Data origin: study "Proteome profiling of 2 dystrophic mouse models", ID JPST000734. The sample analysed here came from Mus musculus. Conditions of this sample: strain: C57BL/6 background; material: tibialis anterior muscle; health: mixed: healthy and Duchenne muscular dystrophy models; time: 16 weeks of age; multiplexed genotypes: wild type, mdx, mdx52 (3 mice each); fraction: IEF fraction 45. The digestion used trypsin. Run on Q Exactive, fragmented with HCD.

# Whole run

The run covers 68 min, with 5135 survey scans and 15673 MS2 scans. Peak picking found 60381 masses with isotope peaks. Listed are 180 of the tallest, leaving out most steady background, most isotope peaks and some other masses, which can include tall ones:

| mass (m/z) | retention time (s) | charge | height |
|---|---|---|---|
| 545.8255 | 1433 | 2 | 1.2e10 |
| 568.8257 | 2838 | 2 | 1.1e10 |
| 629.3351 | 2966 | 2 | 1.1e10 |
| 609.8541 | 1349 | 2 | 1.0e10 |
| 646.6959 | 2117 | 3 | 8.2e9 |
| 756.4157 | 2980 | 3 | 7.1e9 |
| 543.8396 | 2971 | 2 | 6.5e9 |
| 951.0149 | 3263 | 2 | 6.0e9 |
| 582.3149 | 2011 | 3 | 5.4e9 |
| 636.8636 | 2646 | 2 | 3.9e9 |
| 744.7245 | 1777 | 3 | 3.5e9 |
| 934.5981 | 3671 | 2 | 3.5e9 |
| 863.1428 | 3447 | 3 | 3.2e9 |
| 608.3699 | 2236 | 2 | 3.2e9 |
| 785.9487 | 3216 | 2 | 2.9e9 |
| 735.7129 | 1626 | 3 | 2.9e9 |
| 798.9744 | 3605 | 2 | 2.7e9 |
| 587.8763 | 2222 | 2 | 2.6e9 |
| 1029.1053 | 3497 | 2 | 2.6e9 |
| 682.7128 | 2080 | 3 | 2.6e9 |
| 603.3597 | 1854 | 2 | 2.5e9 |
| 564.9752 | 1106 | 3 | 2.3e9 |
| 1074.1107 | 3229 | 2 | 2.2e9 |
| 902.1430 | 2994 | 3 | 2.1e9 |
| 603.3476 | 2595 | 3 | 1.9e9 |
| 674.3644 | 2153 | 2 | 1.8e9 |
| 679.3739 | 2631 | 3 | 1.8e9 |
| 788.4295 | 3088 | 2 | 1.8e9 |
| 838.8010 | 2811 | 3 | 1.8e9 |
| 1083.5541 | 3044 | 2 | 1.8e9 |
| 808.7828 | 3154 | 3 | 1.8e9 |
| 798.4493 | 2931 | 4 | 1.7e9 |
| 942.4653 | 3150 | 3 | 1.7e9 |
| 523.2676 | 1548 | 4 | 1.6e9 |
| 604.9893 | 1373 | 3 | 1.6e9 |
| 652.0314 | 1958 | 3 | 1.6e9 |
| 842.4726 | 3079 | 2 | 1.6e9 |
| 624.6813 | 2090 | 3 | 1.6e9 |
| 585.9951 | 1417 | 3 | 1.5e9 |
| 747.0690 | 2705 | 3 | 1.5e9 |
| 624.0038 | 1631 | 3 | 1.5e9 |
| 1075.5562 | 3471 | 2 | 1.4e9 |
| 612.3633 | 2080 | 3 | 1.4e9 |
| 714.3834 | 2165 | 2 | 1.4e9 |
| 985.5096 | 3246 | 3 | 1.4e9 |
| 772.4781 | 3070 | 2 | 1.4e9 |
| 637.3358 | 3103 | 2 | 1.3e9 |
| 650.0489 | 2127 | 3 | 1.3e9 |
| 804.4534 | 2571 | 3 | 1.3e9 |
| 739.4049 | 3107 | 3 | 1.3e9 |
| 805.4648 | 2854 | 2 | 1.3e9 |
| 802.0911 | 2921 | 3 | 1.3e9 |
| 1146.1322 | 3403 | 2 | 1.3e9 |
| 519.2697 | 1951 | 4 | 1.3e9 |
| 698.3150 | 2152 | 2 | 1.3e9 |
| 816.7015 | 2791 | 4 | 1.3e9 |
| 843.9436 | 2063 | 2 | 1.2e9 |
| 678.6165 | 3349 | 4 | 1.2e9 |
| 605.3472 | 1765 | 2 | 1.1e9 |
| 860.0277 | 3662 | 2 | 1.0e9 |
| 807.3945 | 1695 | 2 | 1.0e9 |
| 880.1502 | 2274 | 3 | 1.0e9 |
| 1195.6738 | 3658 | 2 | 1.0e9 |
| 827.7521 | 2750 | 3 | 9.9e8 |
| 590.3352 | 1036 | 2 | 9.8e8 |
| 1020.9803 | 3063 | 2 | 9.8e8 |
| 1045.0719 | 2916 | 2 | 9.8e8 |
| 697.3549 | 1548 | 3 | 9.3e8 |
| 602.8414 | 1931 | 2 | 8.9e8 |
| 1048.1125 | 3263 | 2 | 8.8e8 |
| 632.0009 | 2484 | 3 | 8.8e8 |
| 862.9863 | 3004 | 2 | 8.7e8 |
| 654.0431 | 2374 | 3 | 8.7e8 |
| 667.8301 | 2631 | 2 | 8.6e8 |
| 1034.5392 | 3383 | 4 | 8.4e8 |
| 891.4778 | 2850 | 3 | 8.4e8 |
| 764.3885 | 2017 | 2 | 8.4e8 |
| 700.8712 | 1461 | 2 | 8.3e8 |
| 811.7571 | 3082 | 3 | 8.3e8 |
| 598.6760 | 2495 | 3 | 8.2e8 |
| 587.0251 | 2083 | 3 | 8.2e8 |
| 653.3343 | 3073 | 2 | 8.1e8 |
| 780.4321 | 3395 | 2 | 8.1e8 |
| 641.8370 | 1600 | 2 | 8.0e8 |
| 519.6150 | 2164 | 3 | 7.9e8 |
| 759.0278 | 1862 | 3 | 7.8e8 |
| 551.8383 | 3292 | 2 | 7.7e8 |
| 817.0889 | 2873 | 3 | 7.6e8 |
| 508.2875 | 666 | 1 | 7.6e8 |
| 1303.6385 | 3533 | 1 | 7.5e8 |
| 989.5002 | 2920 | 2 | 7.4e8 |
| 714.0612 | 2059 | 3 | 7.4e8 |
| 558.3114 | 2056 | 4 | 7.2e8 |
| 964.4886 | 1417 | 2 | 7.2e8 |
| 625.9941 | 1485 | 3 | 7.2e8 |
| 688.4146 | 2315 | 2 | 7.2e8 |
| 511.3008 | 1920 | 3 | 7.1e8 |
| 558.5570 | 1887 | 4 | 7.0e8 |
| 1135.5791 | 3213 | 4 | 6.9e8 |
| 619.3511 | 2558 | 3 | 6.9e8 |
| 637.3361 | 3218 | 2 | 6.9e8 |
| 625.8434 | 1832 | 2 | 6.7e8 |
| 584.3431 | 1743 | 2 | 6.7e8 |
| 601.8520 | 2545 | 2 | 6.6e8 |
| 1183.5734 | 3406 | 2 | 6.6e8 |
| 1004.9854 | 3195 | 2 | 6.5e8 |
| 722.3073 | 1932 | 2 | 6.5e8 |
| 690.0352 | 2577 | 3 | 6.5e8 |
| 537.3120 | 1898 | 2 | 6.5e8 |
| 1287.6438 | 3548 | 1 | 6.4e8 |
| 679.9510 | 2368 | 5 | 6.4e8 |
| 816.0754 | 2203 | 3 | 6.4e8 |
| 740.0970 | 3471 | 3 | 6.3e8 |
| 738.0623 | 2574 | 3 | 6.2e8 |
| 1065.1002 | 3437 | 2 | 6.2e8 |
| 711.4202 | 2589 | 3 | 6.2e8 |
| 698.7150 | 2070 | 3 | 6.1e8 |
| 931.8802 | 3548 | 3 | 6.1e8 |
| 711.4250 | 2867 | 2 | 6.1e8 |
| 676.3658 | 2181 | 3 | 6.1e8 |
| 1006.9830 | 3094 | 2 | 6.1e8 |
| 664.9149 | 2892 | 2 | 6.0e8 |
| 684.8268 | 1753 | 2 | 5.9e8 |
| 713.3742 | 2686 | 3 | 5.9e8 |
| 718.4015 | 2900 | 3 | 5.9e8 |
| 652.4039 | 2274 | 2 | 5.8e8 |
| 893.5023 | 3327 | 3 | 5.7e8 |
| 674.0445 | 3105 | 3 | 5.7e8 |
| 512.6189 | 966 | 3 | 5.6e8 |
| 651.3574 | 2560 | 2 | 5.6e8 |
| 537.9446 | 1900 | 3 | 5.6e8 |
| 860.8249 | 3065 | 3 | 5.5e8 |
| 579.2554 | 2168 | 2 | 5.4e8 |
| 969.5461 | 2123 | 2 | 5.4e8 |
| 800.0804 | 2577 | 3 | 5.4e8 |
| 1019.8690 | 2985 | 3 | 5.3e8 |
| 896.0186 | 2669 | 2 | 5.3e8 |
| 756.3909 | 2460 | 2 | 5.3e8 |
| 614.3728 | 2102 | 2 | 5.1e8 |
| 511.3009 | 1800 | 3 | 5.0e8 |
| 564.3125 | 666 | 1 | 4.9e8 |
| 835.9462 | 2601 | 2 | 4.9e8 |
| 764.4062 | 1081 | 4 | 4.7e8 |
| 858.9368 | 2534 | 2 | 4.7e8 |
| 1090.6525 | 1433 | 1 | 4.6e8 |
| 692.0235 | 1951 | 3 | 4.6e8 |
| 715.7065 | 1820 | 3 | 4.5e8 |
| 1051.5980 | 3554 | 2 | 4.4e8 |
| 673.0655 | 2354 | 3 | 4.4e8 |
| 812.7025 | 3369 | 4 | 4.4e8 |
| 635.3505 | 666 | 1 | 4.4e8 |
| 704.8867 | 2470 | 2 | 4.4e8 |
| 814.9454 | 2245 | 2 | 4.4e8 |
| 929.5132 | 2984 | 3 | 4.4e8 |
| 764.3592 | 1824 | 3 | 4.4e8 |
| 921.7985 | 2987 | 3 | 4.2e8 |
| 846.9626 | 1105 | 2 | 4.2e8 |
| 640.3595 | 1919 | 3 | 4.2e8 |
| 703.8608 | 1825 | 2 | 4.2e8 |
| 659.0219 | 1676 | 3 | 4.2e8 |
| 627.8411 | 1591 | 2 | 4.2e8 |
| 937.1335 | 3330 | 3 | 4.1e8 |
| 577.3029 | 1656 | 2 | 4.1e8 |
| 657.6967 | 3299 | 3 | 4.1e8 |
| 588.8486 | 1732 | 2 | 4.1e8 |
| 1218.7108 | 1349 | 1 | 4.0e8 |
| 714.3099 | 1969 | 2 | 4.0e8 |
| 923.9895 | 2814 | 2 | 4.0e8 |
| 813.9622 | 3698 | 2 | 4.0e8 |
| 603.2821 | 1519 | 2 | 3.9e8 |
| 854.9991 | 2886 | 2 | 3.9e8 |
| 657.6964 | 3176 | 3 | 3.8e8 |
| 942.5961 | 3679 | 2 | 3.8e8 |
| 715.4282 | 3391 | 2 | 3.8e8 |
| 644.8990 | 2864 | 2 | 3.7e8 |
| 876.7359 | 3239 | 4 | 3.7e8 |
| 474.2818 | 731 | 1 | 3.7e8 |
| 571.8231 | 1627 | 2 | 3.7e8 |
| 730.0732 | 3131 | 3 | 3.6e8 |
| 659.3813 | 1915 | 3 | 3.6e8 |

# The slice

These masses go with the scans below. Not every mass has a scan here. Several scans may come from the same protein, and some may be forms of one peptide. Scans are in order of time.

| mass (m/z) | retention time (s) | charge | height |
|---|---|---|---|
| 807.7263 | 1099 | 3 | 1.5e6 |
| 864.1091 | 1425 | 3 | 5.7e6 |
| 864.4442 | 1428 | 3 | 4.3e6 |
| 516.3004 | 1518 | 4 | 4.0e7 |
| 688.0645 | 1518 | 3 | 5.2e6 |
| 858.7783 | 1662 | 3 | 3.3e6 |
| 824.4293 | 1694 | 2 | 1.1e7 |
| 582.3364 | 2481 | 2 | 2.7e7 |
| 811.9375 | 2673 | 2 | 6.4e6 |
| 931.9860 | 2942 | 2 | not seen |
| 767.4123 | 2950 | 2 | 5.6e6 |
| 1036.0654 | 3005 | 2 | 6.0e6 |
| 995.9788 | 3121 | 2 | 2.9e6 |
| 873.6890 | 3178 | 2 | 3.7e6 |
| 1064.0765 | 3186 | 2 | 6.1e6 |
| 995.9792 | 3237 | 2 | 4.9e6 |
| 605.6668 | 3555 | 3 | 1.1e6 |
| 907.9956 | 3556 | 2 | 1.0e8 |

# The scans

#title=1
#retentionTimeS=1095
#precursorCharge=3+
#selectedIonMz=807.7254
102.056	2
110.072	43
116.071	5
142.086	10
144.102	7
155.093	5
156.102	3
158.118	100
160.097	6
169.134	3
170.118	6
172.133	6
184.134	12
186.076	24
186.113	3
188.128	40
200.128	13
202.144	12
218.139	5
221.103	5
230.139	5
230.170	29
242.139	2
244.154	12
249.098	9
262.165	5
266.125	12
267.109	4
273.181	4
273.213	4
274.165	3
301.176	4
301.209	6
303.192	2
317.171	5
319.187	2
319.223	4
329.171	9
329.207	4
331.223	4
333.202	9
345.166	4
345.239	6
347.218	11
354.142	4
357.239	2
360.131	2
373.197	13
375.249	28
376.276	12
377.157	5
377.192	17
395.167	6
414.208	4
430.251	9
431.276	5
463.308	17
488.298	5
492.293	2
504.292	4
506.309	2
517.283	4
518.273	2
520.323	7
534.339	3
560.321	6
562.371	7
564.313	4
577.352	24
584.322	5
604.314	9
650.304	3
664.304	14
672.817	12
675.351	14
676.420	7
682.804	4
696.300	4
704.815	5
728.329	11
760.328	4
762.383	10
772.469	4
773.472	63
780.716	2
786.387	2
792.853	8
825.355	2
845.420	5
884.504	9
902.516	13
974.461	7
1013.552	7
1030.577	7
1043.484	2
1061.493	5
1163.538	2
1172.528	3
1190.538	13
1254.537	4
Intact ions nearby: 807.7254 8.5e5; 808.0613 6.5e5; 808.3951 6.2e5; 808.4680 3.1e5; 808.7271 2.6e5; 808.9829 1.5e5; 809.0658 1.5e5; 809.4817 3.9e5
Fragment annotation: y1+ at 376.276, y2+ at 463.308, y3+ at 577.352, y4+ at 676.420, y5+ at 773.472, y6+ at 902.516, y7+ at 1030.577, y8++ at 584.322, b1+ at 301.209, b2+ at 430.251, b3+ at 517.283, b4+ at 604.314, b5+ at 675.351, b6+ at 762.383, b10+ at 1254.537, b11++ at 696.300, b12++ at 760.328, y3-NH3+ at 560.321, y6-H2O+ at 884.504, y7-NH3+ at 1013.552, b7-CH4SO+ at 845.420, b8-CH4SO+ at 974.461, b9-CH4SO+ at 1061.493, b10-CH4SO+ at 1190.538, a1+ at 273.213, SEH internal at 354.142, EHQ-H2O internal at 377.157, EHQ internal at 395.167, imm(E) at 102.056, imm(H) at 110.072, tag ion at 230.170
Interpretation: [+229.1629]-AESSASM[+15.9949]ESEHQEPVNSK[+229.1629]
Probability: 99%
From: Vacuolar protein sorting 13D (Vps13d, B1ART2)

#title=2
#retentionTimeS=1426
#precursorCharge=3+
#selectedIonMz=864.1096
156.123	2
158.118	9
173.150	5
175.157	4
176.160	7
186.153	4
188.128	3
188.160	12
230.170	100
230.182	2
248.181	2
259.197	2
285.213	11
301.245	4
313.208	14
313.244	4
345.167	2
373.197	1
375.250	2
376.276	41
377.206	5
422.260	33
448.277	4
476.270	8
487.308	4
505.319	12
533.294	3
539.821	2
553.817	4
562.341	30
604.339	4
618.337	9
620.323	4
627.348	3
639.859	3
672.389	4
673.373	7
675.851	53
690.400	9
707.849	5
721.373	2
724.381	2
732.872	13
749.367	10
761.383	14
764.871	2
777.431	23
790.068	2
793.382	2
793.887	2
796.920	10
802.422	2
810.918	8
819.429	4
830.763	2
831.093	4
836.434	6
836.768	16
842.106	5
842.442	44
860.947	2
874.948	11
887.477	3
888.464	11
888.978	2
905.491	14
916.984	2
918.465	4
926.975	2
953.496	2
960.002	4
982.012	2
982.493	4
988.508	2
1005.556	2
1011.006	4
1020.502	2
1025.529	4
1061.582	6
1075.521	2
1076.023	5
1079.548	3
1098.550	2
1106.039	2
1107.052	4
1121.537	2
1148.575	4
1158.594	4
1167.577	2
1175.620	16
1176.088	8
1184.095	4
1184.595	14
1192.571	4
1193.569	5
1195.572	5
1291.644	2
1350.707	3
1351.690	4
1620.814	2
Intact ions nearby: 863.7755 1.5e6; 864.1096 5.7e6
Fragment annotation: y1+ at 376.276, y2+ at 505.319, y3+ at 562.341, y4+ at 690.400, y5+ at 777.431, y6+ at 905.491, y8+ at 1061.582, y9+ at 1175.620, y12++ at 888.978, y13++ at 953.496, y15++ at 1025.529, y16++ at 1107.052, b1+ at 377.206, b8++ at 707.849, b9++ at 764.871, b10++ at 793.382, y2-H2O+ at 487.308, y4-H2O+ at 672.389, y4-NH3+ at 673.373, y6-H2O+ at 887.477, y6-NH3+ at 888.464, y9-NH3+ at 1158.594, y14-NH3++ at 988.508, y16-NH3++ at 1098.550, b2-CH4SO+ at 476.270, b3-CH4SO+ at 533.294, b4-CH4SO+ at 620.323, b5-CH4SO+ at 749.367, precursor-CH4SO+++ at 842.442, tag ion at 230.170, b10++ 13C at 793.887
Interpretation: [+229.1629]-M[+15.9949]YGSEK[+229.1629]EDNGVQSQGEK[+229.1629] with an M+1 precursor
Probability: 99%
From: Sodium channel protein type 4 subunit alpha (Scn4a, Q9ER60)

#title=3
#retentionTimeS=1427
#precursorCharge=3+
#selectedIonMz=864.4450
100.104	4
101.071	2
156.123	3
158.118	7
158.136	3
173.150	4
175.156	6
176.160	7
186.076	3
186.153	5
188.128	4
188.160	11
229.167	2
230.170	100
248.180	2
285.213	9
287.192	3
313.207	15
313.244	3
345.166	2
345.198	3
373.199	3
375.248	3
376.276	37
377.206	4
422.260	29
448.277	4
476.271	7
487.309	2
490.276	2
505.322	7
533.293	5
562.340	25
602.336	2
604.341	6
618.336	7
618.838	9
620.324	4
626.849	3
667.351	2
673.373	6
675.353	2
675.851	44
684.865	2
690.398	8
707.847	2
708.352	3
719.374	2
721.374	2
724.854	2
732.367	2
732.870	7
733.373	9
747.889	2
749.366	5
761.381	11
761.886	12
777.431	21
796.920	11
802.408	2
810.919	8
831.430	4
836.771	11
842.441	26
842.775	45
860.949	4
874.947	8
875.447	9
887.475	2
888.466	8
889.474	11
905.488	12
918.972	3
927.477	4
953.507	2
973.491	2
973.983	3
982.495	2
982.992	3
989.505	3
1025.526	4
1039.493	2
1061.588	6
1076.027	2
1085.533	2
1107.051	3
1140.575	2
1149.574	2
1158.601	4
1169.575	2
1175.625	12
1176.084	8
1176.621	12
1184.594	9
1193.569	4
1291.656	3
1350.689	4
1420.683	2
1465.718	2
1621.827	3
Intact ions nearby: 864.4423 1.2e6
Fragment annotation: y1+ at 376.276, y2+ at 505.322, y3+ at 562.340, y4+ at 690.398, y5+ at 777.431, y6+ at 905.488, y8+ at 1061.588, y9+ at 1175.625, y13++ at 953.507, y15++ at 1025.526, y16++ at 1107.051, b1+ at 377.206, b8++ at 707.847, y2-H2O+ at 487.309, y4-NH3+ at 673.373, y6-H2O+ at 887.475, y6-NH3+ at 888.466, y9-NH3+ at 1158.601, b2-CH4SO+ at 476.271, b3-CH4SO+ at 533.293, b4-CH4SO+ at 620.324, b5-CH4SO+ at 749.366, b8-CH4SO+ at 1350.689, precursor-CH4SO+++ at 842.441, K[+229.1629]ED internal at 602.336, imm(Q) at 101.071, tag ion at 230.170, b8++ 13C at 708.352, precursor-CH4SO+++ 13C at 842.775, y6-NH3+ 13C at 889.474, y9+ 13C at 1176.621
Interpretation: [+229.1629]-M[+15.9949]YGSEK[+229.1629]EDNGVQSQGEK[+229.1629] with an M+2 precursor
Probability: 99%
From: Sodium channel protein type 4 subunit alpha (Scn4a, Q9ER60)

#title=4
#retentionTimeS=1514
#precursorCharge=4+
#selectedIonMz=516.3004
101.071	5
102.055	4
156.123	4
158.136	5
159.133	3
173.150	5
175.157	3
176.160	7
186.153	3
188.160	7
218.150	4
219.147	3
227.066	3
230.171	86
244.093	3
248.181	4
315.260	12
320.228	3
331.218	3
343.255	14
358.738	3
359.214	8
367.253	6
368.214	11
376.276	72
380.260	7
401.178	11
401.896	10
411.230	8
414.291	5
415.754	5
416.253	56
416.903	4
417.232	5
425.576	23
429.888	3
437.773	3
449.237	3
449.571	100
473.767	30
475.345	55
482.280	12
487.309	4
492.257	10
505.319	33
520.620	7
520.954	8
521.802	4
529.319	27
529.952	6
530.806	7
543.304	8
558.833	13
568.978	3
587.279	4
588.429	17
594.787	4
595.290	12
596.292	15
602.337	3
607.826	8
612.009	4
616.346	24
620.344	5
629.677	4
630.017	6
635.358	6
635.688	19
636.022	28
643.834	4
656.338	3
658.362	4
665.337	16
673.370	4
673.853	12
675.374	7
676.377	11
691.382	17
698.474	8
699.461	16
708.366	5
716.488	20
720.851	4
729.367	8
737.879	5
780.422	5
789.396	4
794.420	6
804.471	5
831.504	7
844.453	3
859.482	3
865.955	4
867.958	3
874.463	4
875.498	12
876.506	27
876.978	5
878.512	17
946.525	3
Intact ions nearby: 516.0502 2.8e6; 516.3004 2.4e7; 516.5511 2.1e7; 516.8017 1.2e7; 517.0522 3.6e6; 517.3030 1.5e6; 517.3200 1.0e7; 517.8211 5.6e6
Fragment annotation: y1+ at 376.276, y2+ at 475.345, y3+ at 588.429, y4+ at 716.488, y7++ at 558.833, b1+ at 359.214, b2++ at 358.738, b3+ at 831.504, b3++ at 416.253, b4+ at 946.525, b4++ at 473.767, b5+++ at 368.214, b6+++ at 411.230, b7++ at 673.853, b7+++ at 449.571, b8++ at 737.879, b8+++ at 492.257, b9++ at 794.420, b9+++ at 529.952, y4-H2O+ at 698.474, y4-NH3+ at 699.461, b5-NH3++ at 543.304, b6-NH3++ at 607.826, b7-NH3++ at 665.337, b8-NH3++ at 729.367, a1+ at 331.218, DQ internal at 244.093, DRE internal at 401.178, imm(Q) at 101.071, imm(E) at 102.055, tag ion at 230.171
Interpretation: [+229.1629]-EK[+229.1629]DDREDQLVK[+229.1629]
Probability: 99%
From: CAP-Gly domain-containing linker protein 1 (Clip1, Q922J3)

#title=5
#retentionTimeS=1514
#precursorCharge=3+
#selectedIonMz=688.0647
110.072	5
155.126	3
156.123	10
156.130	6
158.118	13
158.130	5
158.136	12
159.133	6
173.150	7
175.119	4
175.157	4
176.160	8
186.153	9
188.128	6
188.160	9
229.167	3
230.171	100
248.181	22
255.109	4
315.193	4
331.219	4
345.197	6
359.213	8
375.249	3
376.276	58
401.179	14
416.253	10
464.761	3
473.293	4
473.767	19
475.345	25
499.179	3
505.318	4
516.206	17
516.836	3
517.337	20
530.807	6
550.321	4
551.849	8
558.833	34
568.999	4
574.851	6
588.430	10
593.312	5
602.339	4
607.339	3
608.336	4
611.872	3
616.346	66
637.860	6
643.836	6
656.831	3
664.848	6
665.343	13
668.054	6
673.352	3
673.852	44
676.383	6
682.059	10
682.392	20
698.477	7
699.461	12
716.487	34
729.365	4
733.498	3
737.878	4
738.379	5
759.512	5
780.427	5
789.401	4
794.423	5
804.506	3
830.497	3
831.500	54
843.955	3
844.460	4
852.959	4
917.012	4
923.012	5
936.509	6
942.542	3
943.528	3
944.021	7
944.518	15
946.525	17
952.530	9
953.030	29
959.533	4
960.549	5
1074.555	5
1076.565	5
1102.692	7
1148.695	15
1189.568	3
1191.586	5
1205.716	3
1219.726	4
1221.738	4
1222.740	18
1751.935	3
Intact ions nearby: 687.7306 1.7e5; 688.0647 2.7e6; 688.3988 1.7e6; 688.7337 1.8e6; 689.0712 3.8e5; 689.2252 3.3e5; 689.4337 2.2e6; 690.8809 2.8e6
Same neutral mass as scan 4, in a different charge state and at about the same time. Recurring here: that scan's b7++, b8++, b9++, y1+, y2+, y3+, y4+ and y7++.
Fragment annotation: y1+ at 376.276, y2+ at 475.345, y3+ at 588.430, y4+ at 716.487, y6+ at 960.549, y7++ at 558.833, b1+ at 359.213, b3+ at 831.500, b3++ at 416.253, b4+ at 946.525, b4++ at 473.767, b7++ at 673.852, b8++ at 737.878, b9++ at 794.423, b10++ at 843.955, y4-H2O+ at 698.477, y4-NH3+ at 699.461, y6-H2O+ at 942.542, y6-NH3+ at 943.528, y7-NH3++ at 550.321, b4-H2O++ at 464.761, b6-H2O++ at 607.339, b7-H2O++ at 664.848, b7-NH3++ at 665.343, b8-NH3++ at 729.365, a1+ at 331.219, precursor-H2O+++ at 682.059, precursor-NH3+++ at 682.392, DRE internal at 401.179, K[+229.1629]D internal at 473.293, DDRE internal at 516.206, tag ion at 230.171, b8++ 13C at 738.379, b10++ 13C at 844.460
Interpretation: [+229.1629]-EK[+229.1629]DDREDQLVK[+229.1629]
Probability: 98%
From: CAP-Gly domain-containing linker protein 1 (Clip1, Q922J3)

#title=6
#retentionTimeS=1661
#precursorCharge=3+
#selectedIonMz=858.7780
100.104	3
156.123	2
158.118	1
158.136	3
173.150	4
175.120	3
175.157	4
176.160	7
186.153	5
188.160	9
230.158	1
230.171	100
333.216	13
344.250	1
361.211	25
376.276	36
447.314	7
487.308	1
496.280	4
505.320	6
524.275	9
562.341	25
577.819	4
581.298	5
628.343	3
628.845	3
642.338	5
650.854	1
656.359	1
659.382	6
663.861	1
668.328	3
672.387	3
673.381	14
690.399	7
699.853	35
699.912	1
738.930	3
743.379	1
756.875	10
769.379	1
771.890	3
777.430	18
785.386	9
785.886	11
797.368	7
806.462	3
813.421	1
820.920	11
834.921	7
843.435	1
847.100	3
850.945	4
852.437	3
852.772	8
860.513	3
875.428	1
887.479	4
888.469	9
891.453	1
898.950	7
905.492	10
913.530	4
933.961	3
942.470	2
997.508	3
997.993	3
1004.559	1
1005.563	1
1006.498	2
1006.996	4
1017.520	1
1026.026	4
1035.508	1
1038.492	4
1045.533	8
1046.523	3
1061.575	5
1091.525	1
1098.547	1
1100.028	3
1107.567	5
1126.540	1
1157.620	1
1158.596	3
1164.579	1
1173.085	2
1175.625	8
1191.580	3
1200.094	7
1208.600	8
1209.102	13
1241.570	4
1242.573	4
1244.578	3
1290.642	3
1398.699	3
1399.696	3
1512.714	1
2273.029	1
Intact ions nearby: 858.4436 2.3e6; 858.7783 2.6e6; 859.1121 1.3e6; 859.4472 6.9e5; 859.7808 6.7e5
Fragment annotation: y1+ at 376.276, y2+ at 505.320, y3+ at 562.341, y4+ at 690.399, y5+ at 777.430, y6+ at 905.492, y7+ at 1004.559, y8+ at 1061.575, y9+ at 1175.625, y10+ at 1290.642, b1+ at 361.211, b2+ at 524.275, b3+ at 581.298, b4+ at 668.328, b5+ at 797.368, b6++ at 577.819, b7++ at 642.338, b8+ at 1398.699, b8++ at 699.853, b9++ at 756.875, b10++ at 785.386, b11++ at 834.921, b12++ at 898.950, b13++ at 942.470, b14++ at 1006.498, y2-H2O+ at 487.308, y4-H2O+ at 672.387, y6-H2O+ at 887.479, y6-NH3+ at 888.469, y9-H2O+ at 1157.620, y9-NH3+ at 1158.596, y16-NH3++ at 1098.547, b13-NH3++ at 933.961, a1+ at 333.216, a2+ at 496.280, a5+ at 769.379, precursor-H2O+++ at 852.437, precursor-NH3+++ at 852.772, tag ion at 230.171, b10++ 13C at 785.886, y7+ 13C at 1005.563, b14++ 13C at 1006.996, b8+ 13C at 1399.696
Interpretation: [+229.1629]-MYGSEK[+229.1629]EDNGVQSQGEK[+229.1629] with an M+1 precursor
Probability: 99%
From: Sodium channel protein type 4 subunit alpha (Scn4a, Q9ER60)

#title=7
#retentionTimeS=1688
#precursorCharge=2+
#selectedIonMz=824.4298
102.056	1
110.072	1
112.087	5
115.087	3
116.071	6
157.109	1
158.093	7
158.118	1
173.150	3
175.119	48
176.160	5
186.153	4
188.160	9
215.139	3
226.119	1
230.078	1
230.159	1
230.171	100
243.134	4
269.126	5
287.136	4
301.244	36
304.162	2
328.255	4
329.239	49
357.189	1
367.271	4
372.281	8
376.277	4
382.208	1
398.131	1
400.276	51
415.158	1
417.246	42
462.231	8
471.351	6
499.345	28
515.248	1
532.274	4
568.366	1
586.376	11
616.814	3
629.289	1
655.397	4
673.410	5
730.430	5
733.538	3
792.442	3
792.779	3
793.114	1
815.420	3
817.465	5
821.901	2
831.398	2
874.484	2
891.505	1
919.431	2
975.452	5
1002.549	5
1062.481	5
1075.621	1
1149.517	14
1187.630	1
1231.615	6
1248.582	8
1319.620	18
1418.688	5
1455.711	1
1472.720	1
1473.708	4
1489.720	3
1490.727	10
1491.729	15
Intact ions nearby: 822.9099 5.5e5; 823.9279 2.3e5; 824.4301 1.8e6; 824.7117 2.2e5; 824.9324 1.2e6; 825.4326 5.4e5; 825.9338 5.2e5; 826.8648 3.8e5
Fragment annotation: y1+ at 175.119, y2+ at 304.162, y3+ at 417.246, y4+ at 532.274, y7+ at 831.398, y9+ at 975.452, y10+ at 1062.481, y11+ at 1149.517, y12+ at 1248.582, y13+ at 1319.620, b1+ at 329.239, b2+ at 400.276, b3+ at 499.345, b4+ at 586.376, b5+ at 673.410, b6+ at 730.430, b7+ at 817.465, b8+ at 874.484, b9+ at 1002.549, b11+ at 1231.615, y1-H2O+ at 157.109, y1-NH3+ at 158.093, y2-NH3+ at 287.136, y4-NH3+ at 515.248, y5-NH3+ at 629.289, b4-H2O+ at 568.366, b5-H2O+ at 655.397, a1+ at 301.244, a2+ at 372.281, a3+ at 471.351, precursor-H2O++ at 815.420, LE-CO internal at 215.139, ND internal at 230.078, LE internal at 243.134, GQND internal at 415.158, imm(E) at 102.056, imm(R-NH3) at 112.087, tag ion at 230.171
Interpretation: [+229.1629]-VAVSSGSGQNDLER
Probability: 99%
From: GMP reductase 1 (Gmpr, Q9DCZ1)

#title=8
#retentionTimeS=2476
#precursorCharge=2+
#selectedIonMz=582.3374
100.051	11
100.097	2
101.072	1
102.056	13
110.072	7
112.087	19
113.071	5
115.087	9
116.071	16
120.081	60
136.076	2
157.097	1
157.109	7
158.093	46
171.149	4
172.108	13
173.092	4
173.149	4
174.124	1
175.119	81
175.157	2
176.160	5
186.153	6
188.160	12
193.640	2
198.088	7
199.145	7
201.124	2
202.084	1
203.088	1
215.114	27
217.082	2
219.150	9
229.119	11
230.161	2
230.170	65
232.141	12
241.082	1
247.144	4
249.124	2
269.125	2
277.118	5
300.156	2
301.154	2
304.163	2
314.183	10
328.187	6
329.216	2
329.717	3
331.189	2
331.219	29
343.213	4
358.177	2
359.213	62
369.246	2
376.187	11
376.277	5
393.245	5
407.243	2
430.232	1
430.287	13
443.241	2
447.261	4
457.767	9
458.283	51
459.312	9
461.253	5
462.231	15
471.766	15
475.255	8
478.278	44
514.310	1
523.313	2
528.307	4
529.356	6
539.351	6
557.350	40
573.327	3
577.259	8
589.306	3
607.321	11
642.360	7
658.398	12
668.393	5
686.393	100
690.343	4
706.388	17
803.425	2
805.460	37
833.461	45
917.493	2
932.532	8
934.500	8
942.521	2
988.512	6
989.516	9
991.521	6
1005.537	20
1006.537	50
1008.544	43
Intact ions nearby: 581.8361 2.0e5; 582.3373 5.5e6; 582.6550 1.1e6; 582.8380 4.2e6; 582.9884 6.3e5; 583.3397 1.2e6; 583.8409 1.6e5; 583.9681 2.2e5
Fragment annotation: y1+ at 175.119, y2+ at 232.141, y4+ at 478.278, y5+ at 607.321, y5++ at 304.163, y6+ at 706.388, y7+ at 805.460, b1+ at 359.213, b2+ at 458.283, b3+ at 557.350, b4+ at 686.393, b5+ at 833.461, b6+ at 932.532, y1-H2O+ at 157.109, y1-NH3+ at 158.093, y2-NH3+ at 215.114, y3-NH3+ at 314.183, y4-NH3+ at 461.253, y5-H2O+ at 589.306, a1+ at 331.219, a2+ at 430.287, a3+ at 529.356, a4+ at 658.398, precursor-H2O++ at 573.327, VG internal at 157.097, VV-CO internal at 171.149, VV internal at 199.145, VE-CO internal at 201.124, FV-CO internal at 219.150, VE internal at 229.119, FV internal at 247.144, EF-CO internal at 249.124, EF internal at 277.118, VVE internal at 328.187, VEF-H2O internal at 358.177, VEF internal at 376.187, VVEF internal at 475.255, imm(E) at 102.056, imm(R-NH3) at 112.087, imm(F) at 120.081, tag ion at 230.170
Interpretation: [+229.1629]-EVVEFVGR
Probability: 99%
From: NLR family member X1 (Nlrx1, Q3TL44)
Probable second peptide in the scan: [+229.1629]-RVAEQELLDASER (3+, m/z 582.32): y4+ at 462.231, y5+ at 577.259, y6+ at 690.343, y7+ at 803.425, b6+ at 942.521

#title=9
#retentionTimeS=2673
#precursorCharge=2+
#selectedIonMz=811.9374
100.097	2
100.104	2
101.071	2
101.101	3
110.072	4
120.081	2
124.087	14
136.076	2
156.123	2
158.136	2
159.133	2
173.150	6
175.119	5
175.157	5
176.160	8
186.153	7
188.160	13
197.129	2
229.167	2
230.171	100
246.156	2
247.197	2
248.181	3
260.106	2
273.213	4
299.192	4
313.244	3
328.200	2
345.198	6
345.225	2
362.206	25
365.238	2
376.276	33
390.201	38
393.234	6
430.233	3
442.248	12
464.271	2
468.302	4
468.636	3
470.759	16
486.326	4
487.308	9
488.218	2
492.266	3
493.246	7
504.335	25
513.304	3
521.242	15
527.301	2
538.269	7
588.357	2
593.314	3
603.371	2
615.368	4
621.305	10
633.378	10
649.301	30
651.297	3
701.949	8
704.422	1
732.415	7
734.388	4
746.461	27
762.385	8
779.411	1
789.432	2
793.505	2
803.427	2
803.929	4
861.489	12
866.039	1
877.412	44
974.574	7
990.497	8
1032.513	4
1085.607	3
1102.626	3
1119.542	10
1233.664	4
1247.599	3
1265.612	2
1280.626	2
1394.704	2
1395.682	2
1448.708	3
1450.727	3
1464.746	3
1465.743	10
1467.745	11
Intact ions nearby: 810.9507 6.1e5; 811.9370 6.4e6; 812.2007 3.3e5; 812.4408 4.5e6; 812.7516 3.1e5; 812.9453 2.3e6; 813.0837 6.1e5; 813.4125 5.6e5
Fragment annotation: y1+ at 376.276, y2+ at 504.335, y3+ at 633.378, y4+ at 746.461, y5+ at 861.489, y6+ at 974.574, y7+ at 1102.626, y8+ at 1233.664, b1+ at 390.201, b2+ at 521.242, b3+ at 649.301, b4+ at 762.385, b5+ at 877.412, b6+ at 990.497, b7+ at 1119.542, b8+ at 1247.599, y2-H2O+ at 486.326, y2-NH3+ at 487.308, y3-H2O+ at 615.368, y7-NH3+ at 1085.607, a1+ at 362.206, a2+ at 493.246, a3+ at 621.305, a4+ at 734.388, precursor-NH3++ at 803.427, MQ internal at 260.106, MQLD internal at 488.218, imm(Q) at 101.071, tag ion at 230.171, precursor-NH3++ 13C at 803.929
Interpretation: [+229.1629]-C[+57.0215]MQLDLEQK[+229.1629]
Probability: 99%
From: Tripartite motif-containing protein 16 (Trim16, Q99PP9)

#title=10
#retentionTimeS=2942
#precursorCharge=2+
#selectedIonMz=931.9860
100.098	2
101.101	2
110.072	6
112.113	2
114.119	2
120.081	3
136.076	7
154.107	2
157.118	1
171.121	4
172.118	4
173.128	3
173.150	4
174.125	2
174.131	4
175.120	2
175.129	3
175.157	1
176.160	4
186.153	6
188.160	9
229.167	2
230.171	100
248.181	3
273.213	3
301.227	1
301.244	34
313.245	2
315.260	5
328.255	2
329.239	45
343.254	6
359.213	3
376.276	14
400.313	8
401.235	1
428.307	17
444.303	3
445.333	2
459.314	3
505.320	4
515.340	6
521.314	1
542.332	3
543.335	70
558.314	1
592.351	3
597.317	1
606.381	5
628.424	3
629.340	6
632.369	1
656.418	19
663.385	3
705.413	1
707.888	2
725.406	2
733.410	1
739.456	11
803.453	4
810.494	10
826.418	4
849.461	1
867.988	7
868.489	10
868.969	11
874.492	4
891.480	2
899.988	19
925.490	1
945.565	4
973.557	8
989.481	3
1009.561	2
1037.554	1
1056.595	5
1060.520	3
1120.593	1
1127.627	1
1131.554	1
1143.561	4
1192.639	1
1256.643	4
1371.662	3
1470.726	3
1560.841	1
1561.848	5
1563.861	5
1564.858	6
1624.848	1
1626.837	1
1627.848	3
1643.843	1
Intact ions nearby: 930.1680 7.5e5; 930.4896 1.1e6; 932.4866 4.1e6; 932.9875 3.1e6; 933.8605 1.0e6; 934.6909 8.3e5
Fragment annotation: y2+ at 505.320, y3+ at 592.351, y4+ at 663.385, y5+ at 826.418, y6+ at 989.481, y7+ at 1060.520, b1+ at 329.239, b2+ at 428.307, b3+ at 543.335, b4+ at 656.418, b5+ at 803.453, b6+ at 874.492, b7+ at 1037.554, y8-CH4SO+ at 1143.561, y9-CH4SO+ at 1256.643, y10-CH4SO+ at 1371.662, b5-CH4SO+ at 739.456, b6-CH4SO+ at 810.494, b7-CH4SO+ at 973.557, b11-H2O++ at 849.461, a1+ at 301.244, a2+ at 400.313, a3+ at 515.340, a4+ at 628.424, a7+ at 1009.561, precursor-CH4SO++ at 899.988, imm(Y) at 136.076, tag ion at 230.171
Interpretation: [+229.1629]-VVDLM[+15.9949]AYM[+31.9898]ASK[+229.1629]E
Probability: 90%
From: Glyceraldehyde-3-phosphate dehydrogenase (Gapdh, P16858)

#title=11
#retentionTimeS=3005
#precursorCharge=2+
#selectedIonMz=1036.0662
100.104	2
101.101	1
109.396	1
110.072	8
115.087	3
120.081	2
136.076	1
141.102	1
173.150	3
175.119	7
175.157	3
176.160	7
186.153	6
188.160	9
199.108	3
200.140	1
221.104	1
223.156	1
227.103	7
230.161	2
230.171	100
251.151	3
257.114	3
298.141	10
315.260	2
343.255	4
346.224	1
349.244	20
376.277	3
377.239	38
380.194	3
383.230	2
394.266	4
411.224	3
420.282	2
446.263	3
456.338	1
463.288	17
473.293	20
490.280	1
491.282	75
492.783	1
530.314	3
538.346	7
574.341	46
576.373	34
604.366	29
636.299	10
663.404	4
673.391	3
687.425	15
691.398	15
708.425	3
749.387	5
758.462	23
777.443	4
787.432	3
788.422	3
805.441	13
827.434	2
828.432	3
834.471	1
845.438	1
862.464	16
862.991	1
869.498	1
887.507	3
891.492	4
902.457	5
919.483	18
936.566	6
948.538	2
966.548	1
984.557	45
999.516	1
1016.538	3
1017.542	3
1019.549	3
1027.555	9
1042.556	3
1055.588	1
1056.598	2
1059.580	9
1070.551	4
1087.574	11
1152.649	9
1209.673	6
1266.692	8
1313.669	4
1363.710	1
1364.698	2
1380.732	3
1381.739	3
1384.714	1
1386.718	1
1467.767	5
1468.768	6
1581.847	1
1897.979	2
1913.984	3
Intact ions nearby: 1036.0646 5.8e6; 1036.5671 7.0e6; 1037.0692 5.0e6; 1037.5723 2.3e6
Fragment annotation: y1+ at 376.277, y2+ at 473.293, y3+ at 574.341, y4+ at 687.425, y5+ at 758.462, y6+ at 887.507, y7+ at 984.557, y8+ at 1055.588, y9+ at 1152.649, y10+ at 1209.673, y11+ at 1266.692, y12+ at 1380.732, y13+ at 1467.767, b1+ at 377.239, b2+ at 491.282, b3+ at 604.366, b4+ at 691.398, b5+ at 805.441, b6+ at 862.464, b7+ at 919.483, b8+ at 1016.538, b9+ at 1087.574, b11+ at 1313.669, b12+ at 1384.714, y6-H2O+ at 869.498, y7-H2O+ at 966.548, y12-NH3+ at 1363.710, b4-H2O+ at 673.391, b5-H2O+ at 787.432, b5-NH3+ at 788.422, b6-NH3+ at 845.438, b7-NH3+ at 902.457, b8-NH3+ at 999.516, b9-NH3+ at 1070.551, a1+ at 349.244, a2+ at 463.288, a3+ at 576.373, a4+ at 663.404, a5+ at 777.443, a6+ at 834.471, a7+ at 891.492, a9+ at 1059.580, precursor-NH3++ at 1027.555, PE-CO internal at 199.108, PE internal at 227.103, APE internal at 298.141, PEAI internal at 411.224, imm(F) at 120.081, tag ion at 230.171, b8+ 13C at 1017.542, y12+ 13C at 1381.739, y13+ 13C at 1468.768
Interpretation: [+229.1629]-FNISNGGPAPEAITD[-18.0106]K[+229.1629]
Probability: 90%
From: Phosphoglucomutase-1 (Pgm1, Q9D0F9)

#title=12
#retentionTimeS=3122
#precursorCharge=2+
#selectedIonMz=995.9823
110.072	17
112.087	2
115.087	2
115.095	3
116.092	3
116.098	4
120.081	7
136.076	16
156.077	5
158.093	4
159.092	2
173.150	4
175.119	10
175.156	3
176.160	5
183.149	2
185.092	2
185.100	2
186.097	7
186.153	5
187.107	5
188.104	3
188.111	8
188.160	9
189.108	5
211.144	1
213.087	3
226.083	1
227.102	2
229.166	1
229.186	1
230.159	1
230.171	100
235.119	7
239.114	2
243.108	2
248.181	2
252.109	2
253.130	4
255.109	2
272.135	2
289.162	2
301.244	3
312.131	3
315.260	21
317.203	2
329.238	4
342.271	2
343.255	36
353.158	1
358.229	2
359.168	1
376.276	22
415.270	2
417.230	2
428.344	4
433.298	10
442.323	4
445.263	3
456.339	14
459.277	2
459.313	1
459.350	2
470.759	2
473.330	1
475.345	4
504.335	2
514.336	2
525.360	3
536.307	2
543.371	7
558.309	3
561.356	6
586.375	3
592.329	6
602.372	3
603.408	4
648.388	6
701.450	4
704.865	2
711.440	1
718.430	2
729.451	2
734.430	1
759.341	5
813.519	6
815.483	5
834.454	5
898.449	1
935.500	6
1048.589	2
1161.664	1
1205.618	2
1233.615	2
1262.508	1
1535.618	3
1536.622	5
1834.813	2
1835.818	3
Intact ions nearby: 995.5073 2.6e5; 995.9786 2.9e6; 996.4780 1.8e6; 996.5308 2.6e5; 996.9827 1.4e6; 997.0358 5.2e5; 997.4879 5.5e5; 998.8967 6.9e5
Fragment annotation: y1+ at 175.119, y2+ at 289.162, y6+ at 759.341, y10+ at 1262.508, y12+ at 1535.618, b1+ at 343.255, b2+ at 456.339, b3+ at 543.371, b4+ at 729.451, y1-NH3+ at 158.093, y2-NH3+ at 272.135, y3-NH3+ at 359.168, b3-H2O+ at 525.360, b4-H2O+ at 711.440, a1+ at 315.260, a2+ at 428.344, imm(R-NH3) at 112.087, imm(Y) at 136.076, imm(W) at 159.092, tag ion at 230.171, y12+ 13C at 1536.622
Interpretation: [+229.1629]-LISWYD[-18.0106]NEYGYSNR
Probability: 75%
Lower-ranked matches: [+229.1629]-LISWYDNE[-18.0106]YGYSNR (10%)
Too few site-determining ions to place the modification firmly.
From: Glyceraldehyde-3-phosphate dehydrogenase (Gapdh, P16858)

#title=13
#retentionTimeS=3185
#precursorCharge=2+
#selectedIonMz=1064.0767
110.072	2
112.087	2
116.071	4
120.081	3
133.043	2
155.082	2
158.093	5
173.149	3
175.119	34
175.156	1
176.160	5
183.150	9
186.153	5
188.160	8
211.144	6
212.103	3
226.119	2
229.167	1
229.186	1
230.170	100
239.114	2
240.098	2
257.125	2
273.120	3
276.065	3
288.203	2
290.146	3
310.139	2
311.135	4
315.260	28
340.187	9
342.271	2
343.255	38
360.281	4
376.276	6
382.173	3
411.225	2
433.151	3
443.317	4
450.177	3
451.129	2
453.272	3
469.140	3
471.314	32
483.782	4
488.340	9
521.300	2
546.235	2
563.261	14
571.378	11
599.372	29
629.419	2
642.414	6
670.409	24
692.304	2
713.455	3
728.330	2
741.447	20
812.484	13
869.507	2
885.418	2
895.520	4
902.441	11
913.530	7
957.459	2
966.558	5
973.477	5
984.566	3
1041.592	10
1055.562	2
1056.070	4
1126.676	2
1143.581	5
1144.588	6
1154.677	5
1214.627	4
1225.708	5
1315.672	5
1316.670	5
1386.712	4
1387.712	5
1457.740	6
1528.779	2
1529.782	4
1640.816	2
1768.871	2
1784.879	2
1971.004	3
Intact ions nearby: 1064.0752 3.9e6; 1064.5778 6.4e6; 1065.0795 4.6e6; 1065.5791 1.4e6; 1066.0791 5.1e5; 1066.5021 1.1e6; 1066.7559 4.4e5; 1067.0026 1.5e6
Fragment annotation: y1+ at 175.119, y2+ at 290.146, y3+ at 450.177, y4+ at 563.261, y5+ at 692.304, y7+ at 902.441, y8+ at 973.477, y10+ at 1143.581, y11+ at 1214.627, y12+ at 1315.672, y13+ at 1386.712, y14+ at 1457.740, y15+ at 1528.779, b1+ at 343.255, b2+ at 471.314, b3+ at 599.372, b4+ at 670.409, b5+ at 741.447, b6+ at 812.484, b7+ at 913.530, b8+ at 984.566, b9+ at 1041.592, b10+ at 1154.677, b11+ at 1225.708, y1-NH3+ at 158.093, y2-NH3+ at 273.120, y3-NH3+ at 433.151, y4-NH3+ at 546.235, y7-NH3+ at 885.418, b7-H2O+ at 895.520, b8-H2O+ at 966.558, a1+ at 315.260, a2+ at 443.317, a3+ at 571.378, a4+ at 642.414, a5+ at 713.455, a10+ at 1126.676, precursor-NH3++ at 1055.562, PI-CO internal at 183.150, PI internal at 211.144, QQ internal at 257.125, C[+57.0215]D internal at 276.065, PIE internal at 340.187, APIE internal at 411.225, PIEL internal at 453.272, PIELC[+57.0215]D internal at 728.330, imm(R-NH3) at 112.087, imm(C(cam)) at 133.043, tag ion at 230.170, precursor-NH3++ 13C at 1056.070, y10+ 13C at 1144.588, y12+ 13C at 1316.670, y13+ 13C at 1387.712
Interpretation: [+229.1629]-IQQAAATAGLAPIELC[+57.0215]DR
Probability: 99%
From: Methionine--tRNA ligase, mitochondrial (Mars2, Q499X9)

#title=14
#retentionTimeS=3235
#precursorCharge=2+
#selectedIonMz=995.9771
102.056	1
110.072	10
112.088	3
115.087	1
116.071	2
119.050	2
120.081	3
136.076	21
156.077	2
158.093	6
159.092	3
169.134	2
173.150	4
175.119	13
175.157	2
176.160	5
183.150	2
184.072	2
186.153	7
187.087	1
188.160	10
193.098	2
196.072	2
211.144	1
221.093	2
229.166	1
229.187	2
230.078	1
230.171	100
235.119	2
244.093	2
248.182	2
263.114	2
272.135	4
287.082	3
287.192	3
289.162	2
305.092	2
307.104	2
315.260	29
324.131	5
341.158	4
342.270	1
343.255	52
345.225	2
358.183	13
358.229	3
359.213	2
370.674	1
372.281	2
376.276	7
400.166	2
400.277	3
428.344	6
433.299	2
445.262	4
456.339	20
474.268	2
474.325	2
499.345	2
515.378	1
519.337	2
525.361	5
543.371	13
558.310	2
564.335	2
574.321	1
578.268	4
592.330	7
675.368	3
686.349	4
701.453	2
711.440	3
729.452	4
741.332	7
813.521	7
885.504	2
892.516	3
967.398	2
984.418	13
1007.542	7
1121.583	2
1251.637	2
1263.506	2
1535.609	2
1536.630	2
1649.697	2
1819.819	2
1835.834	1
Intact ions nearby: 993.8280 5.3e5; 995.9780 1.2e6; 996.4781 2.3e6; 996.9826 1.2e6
Fragment annotation: y1+ at 175.119, y2+ at 289.162, y3+ at 358.183, y5+ at 578.268, y6+ at 741.332, y8+ at 984.418, y12+ at 1535.609, b1+ at 343.255, b2+ at 456.339, b3+ at 543.371, b4+ at 729.452, b5+ at 892.516, b6+ at 1007.542, b7+ at 1121.583, y1-NH3+ at 158.093, y2-NH3+ at 272.135, y3-NH3+ at 341.158, y8-NH3+ at 967.398, b3-H2O+ at 525.361, b4-H2O+ at 711.440, a1+ at 315.260, a2+ at 428.344, a3+ at 515.378, a4+ at 701.453, S[-18.0106]N-CO internal at 156.077, S[-18.0106]N internal at 184.072, YG-CO internal at 193.098, YG internal at 221.093, DN internal at 230.078, NE internal at 244.093, imm(E) at 102.056, imm(R-NH3) at 112.088, imm(Y) at 136.076, imm(W) at 159.092, tag ion at 230.171
Interpretation: [+229.1629]-LISWYDNEYGYS[-18.0106]NR
Probability: 90%
From: Glyceraldehyde-3-phosphate dehydrogenase (Gapdh, P16858)

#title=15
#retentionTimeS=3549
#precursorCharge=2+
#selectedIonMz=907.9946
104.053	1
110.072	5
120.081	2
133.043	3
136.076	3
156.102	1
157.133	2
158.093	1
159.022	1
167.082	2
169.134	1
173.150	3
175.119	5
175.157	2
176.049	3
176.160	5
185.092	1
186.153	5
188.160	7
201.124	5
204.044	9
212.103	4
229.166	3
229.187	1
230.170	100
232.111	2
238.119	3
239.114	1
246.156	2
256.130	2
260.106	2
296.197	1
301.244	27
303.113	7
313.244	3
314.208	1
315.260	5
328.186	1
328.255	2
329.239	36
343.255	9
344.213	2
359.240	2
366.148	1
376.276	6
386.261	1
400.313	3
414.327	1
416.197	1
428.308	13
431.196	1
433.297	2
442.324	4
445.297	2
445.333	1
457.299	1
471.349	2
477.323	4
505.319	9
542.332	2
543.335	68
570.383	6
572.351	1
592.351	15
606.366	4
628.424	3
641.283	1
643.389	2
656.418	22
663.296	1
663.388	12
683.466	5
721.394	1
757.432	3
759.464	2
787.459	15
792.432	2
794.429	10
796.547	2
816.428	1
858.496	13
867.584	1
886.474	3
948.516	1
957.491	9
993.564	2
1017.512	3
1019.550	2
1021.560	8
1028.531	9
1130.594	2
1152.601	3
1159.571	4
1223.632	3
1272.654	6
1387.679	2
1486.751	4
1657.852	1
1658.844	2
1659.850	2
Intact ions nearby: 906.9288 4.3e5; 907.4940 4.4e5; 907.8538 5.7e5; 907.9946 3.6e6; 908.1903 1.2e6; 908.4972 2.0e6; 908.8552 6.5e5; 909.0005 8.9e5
Compared with scan 10, the neutral mass is about 47.98 Da lighter. Recurring here: that scan's b1+, b2+, b3+, b4+, y2+, y3+ and y4+.
Fragment annotation: y2+ at 505.319, y3+ at 592.351, y4+ at 663.388, y5+ at 794.429, y6+ at 957.491, y7+ at 1028.531, y8+ at 1159.571, y9+ at 1272.654, y10+ at 1387.679, y11+ at 1486.751, b1+ at 329.239, b2+ at 428.308, b3+ at 543.335, b4+ at 656.418, b5+ at 787.459, b6+ at 858.496, b7+ at 1021.560, b8+ at 1152.601, b9+ at 1223.632, a1+ at 301.244, a2+ at 400.313, a4+ at 628.424, a5+ at 759.464, a7+ at 993.564, VDL internal at 328.186, MAY internal at 366.148, DLMA internal at 431.196, SK[+229.1629] internal at 445.297, imm(M) at 104.053, imm(Y) at 136.076, tag ion at 230.170
Interpretation: [+229.1629]-VVDLMAYMASK[+229.1629]E
Probability: 99%
From: Glyceraldehyde-3-phosphate dehydrogenase (Gapdh, P16858)

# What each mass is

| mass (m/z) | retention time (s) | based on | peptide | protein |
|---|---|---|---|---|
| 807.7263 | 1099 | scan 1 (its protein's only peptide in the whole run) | [+229.1629]-AESSASM[+15.9949]ESEHQEPVNSK[+229.1629] | Vps13d (rests on one peptide) |
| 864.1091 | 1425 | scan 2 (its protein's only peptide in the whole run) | [+229.1629]-M[+15.9949]YGSEK[+229.1629]EDNGVQSQGEK[+229.1629] with an M+1 precursor | Scn4a (rests on one peptide) |
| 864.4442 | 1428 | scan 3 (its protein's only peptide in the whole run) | [+229.1629]-M[+15.9949]YGSEK[+229.1629]EDNGVQSQGEK[+229.1629] with an M+2 precursor | Scn4a (rests on one peptide) |
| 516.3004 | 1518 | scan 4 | [+229.1629]-EK[+229.1629]DDREDQLVK[+229.1629] | Clip1 |
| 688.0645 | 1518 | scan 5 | [+229.1629]-EK[+229.1629]DDREDQLVK[+229.1629] | Clip1 |
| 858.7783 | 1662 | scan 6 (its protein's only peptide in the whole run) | [+229.1629]-MYGSEK[+229.1629]EDNGVQSQGEK[+229.1629] with an M+1 precursor | Scn4a (rests on one peptide) |
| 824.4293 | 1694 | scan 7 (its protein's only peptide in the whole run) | [+229.1629]-VAVSSGSGQNDLER | Gmpr (rests on one peptide) |
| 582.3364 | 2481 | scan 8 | [+229.1629]-EVVEFVGR | Nlrx1 |
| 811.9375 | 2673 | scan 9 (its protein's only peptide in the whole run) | [+229.1629]-C[+57.0215]MQLDLEQK[+229.1629] | Trim16 (rests on one peptide) |
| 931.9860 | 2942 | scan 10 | [+229.1629]-VVDLM[+15.9949]AYM[+31.9898]ASK[+229.1629]E | Gapdh |
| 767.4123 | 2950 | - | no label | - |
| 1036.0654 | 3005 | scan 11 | [+229.1629]-FNISNGGPAPEAITD[-18.0106]K[+229.1629] | Pgm1 |
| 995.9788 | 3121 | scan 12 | [+229.1629]-LISWYD[-18.0106]NEYGYSNR (site uncertain) | Gapdh |
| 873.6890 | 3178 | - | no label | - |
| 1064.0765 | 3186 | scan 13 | [+229.1629]-IQQAAATAGLAPIELC[+57.0215]DR | Mars2 |
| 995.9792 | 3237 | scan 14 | [+229.1629]-LISWYDNEYGYS[-18.0106]NR | Gapdh |
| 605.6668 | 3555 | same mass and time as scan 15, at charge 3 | [+229.1629]-VVDLMAYMASK[+229.1629]E | Gapdh |
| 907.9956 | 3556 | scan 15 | [+229.1629]-VVDLMAYMASK[+229.1629]E | Gapdh |

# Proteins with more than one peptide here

- Scans 10, 12, 14 and 15: 2 peptides of Glyceraldehyde-3-phosphate dehydrogenase (Gapdh, P16858). These scans cover residues 308-333 of its 333 residues.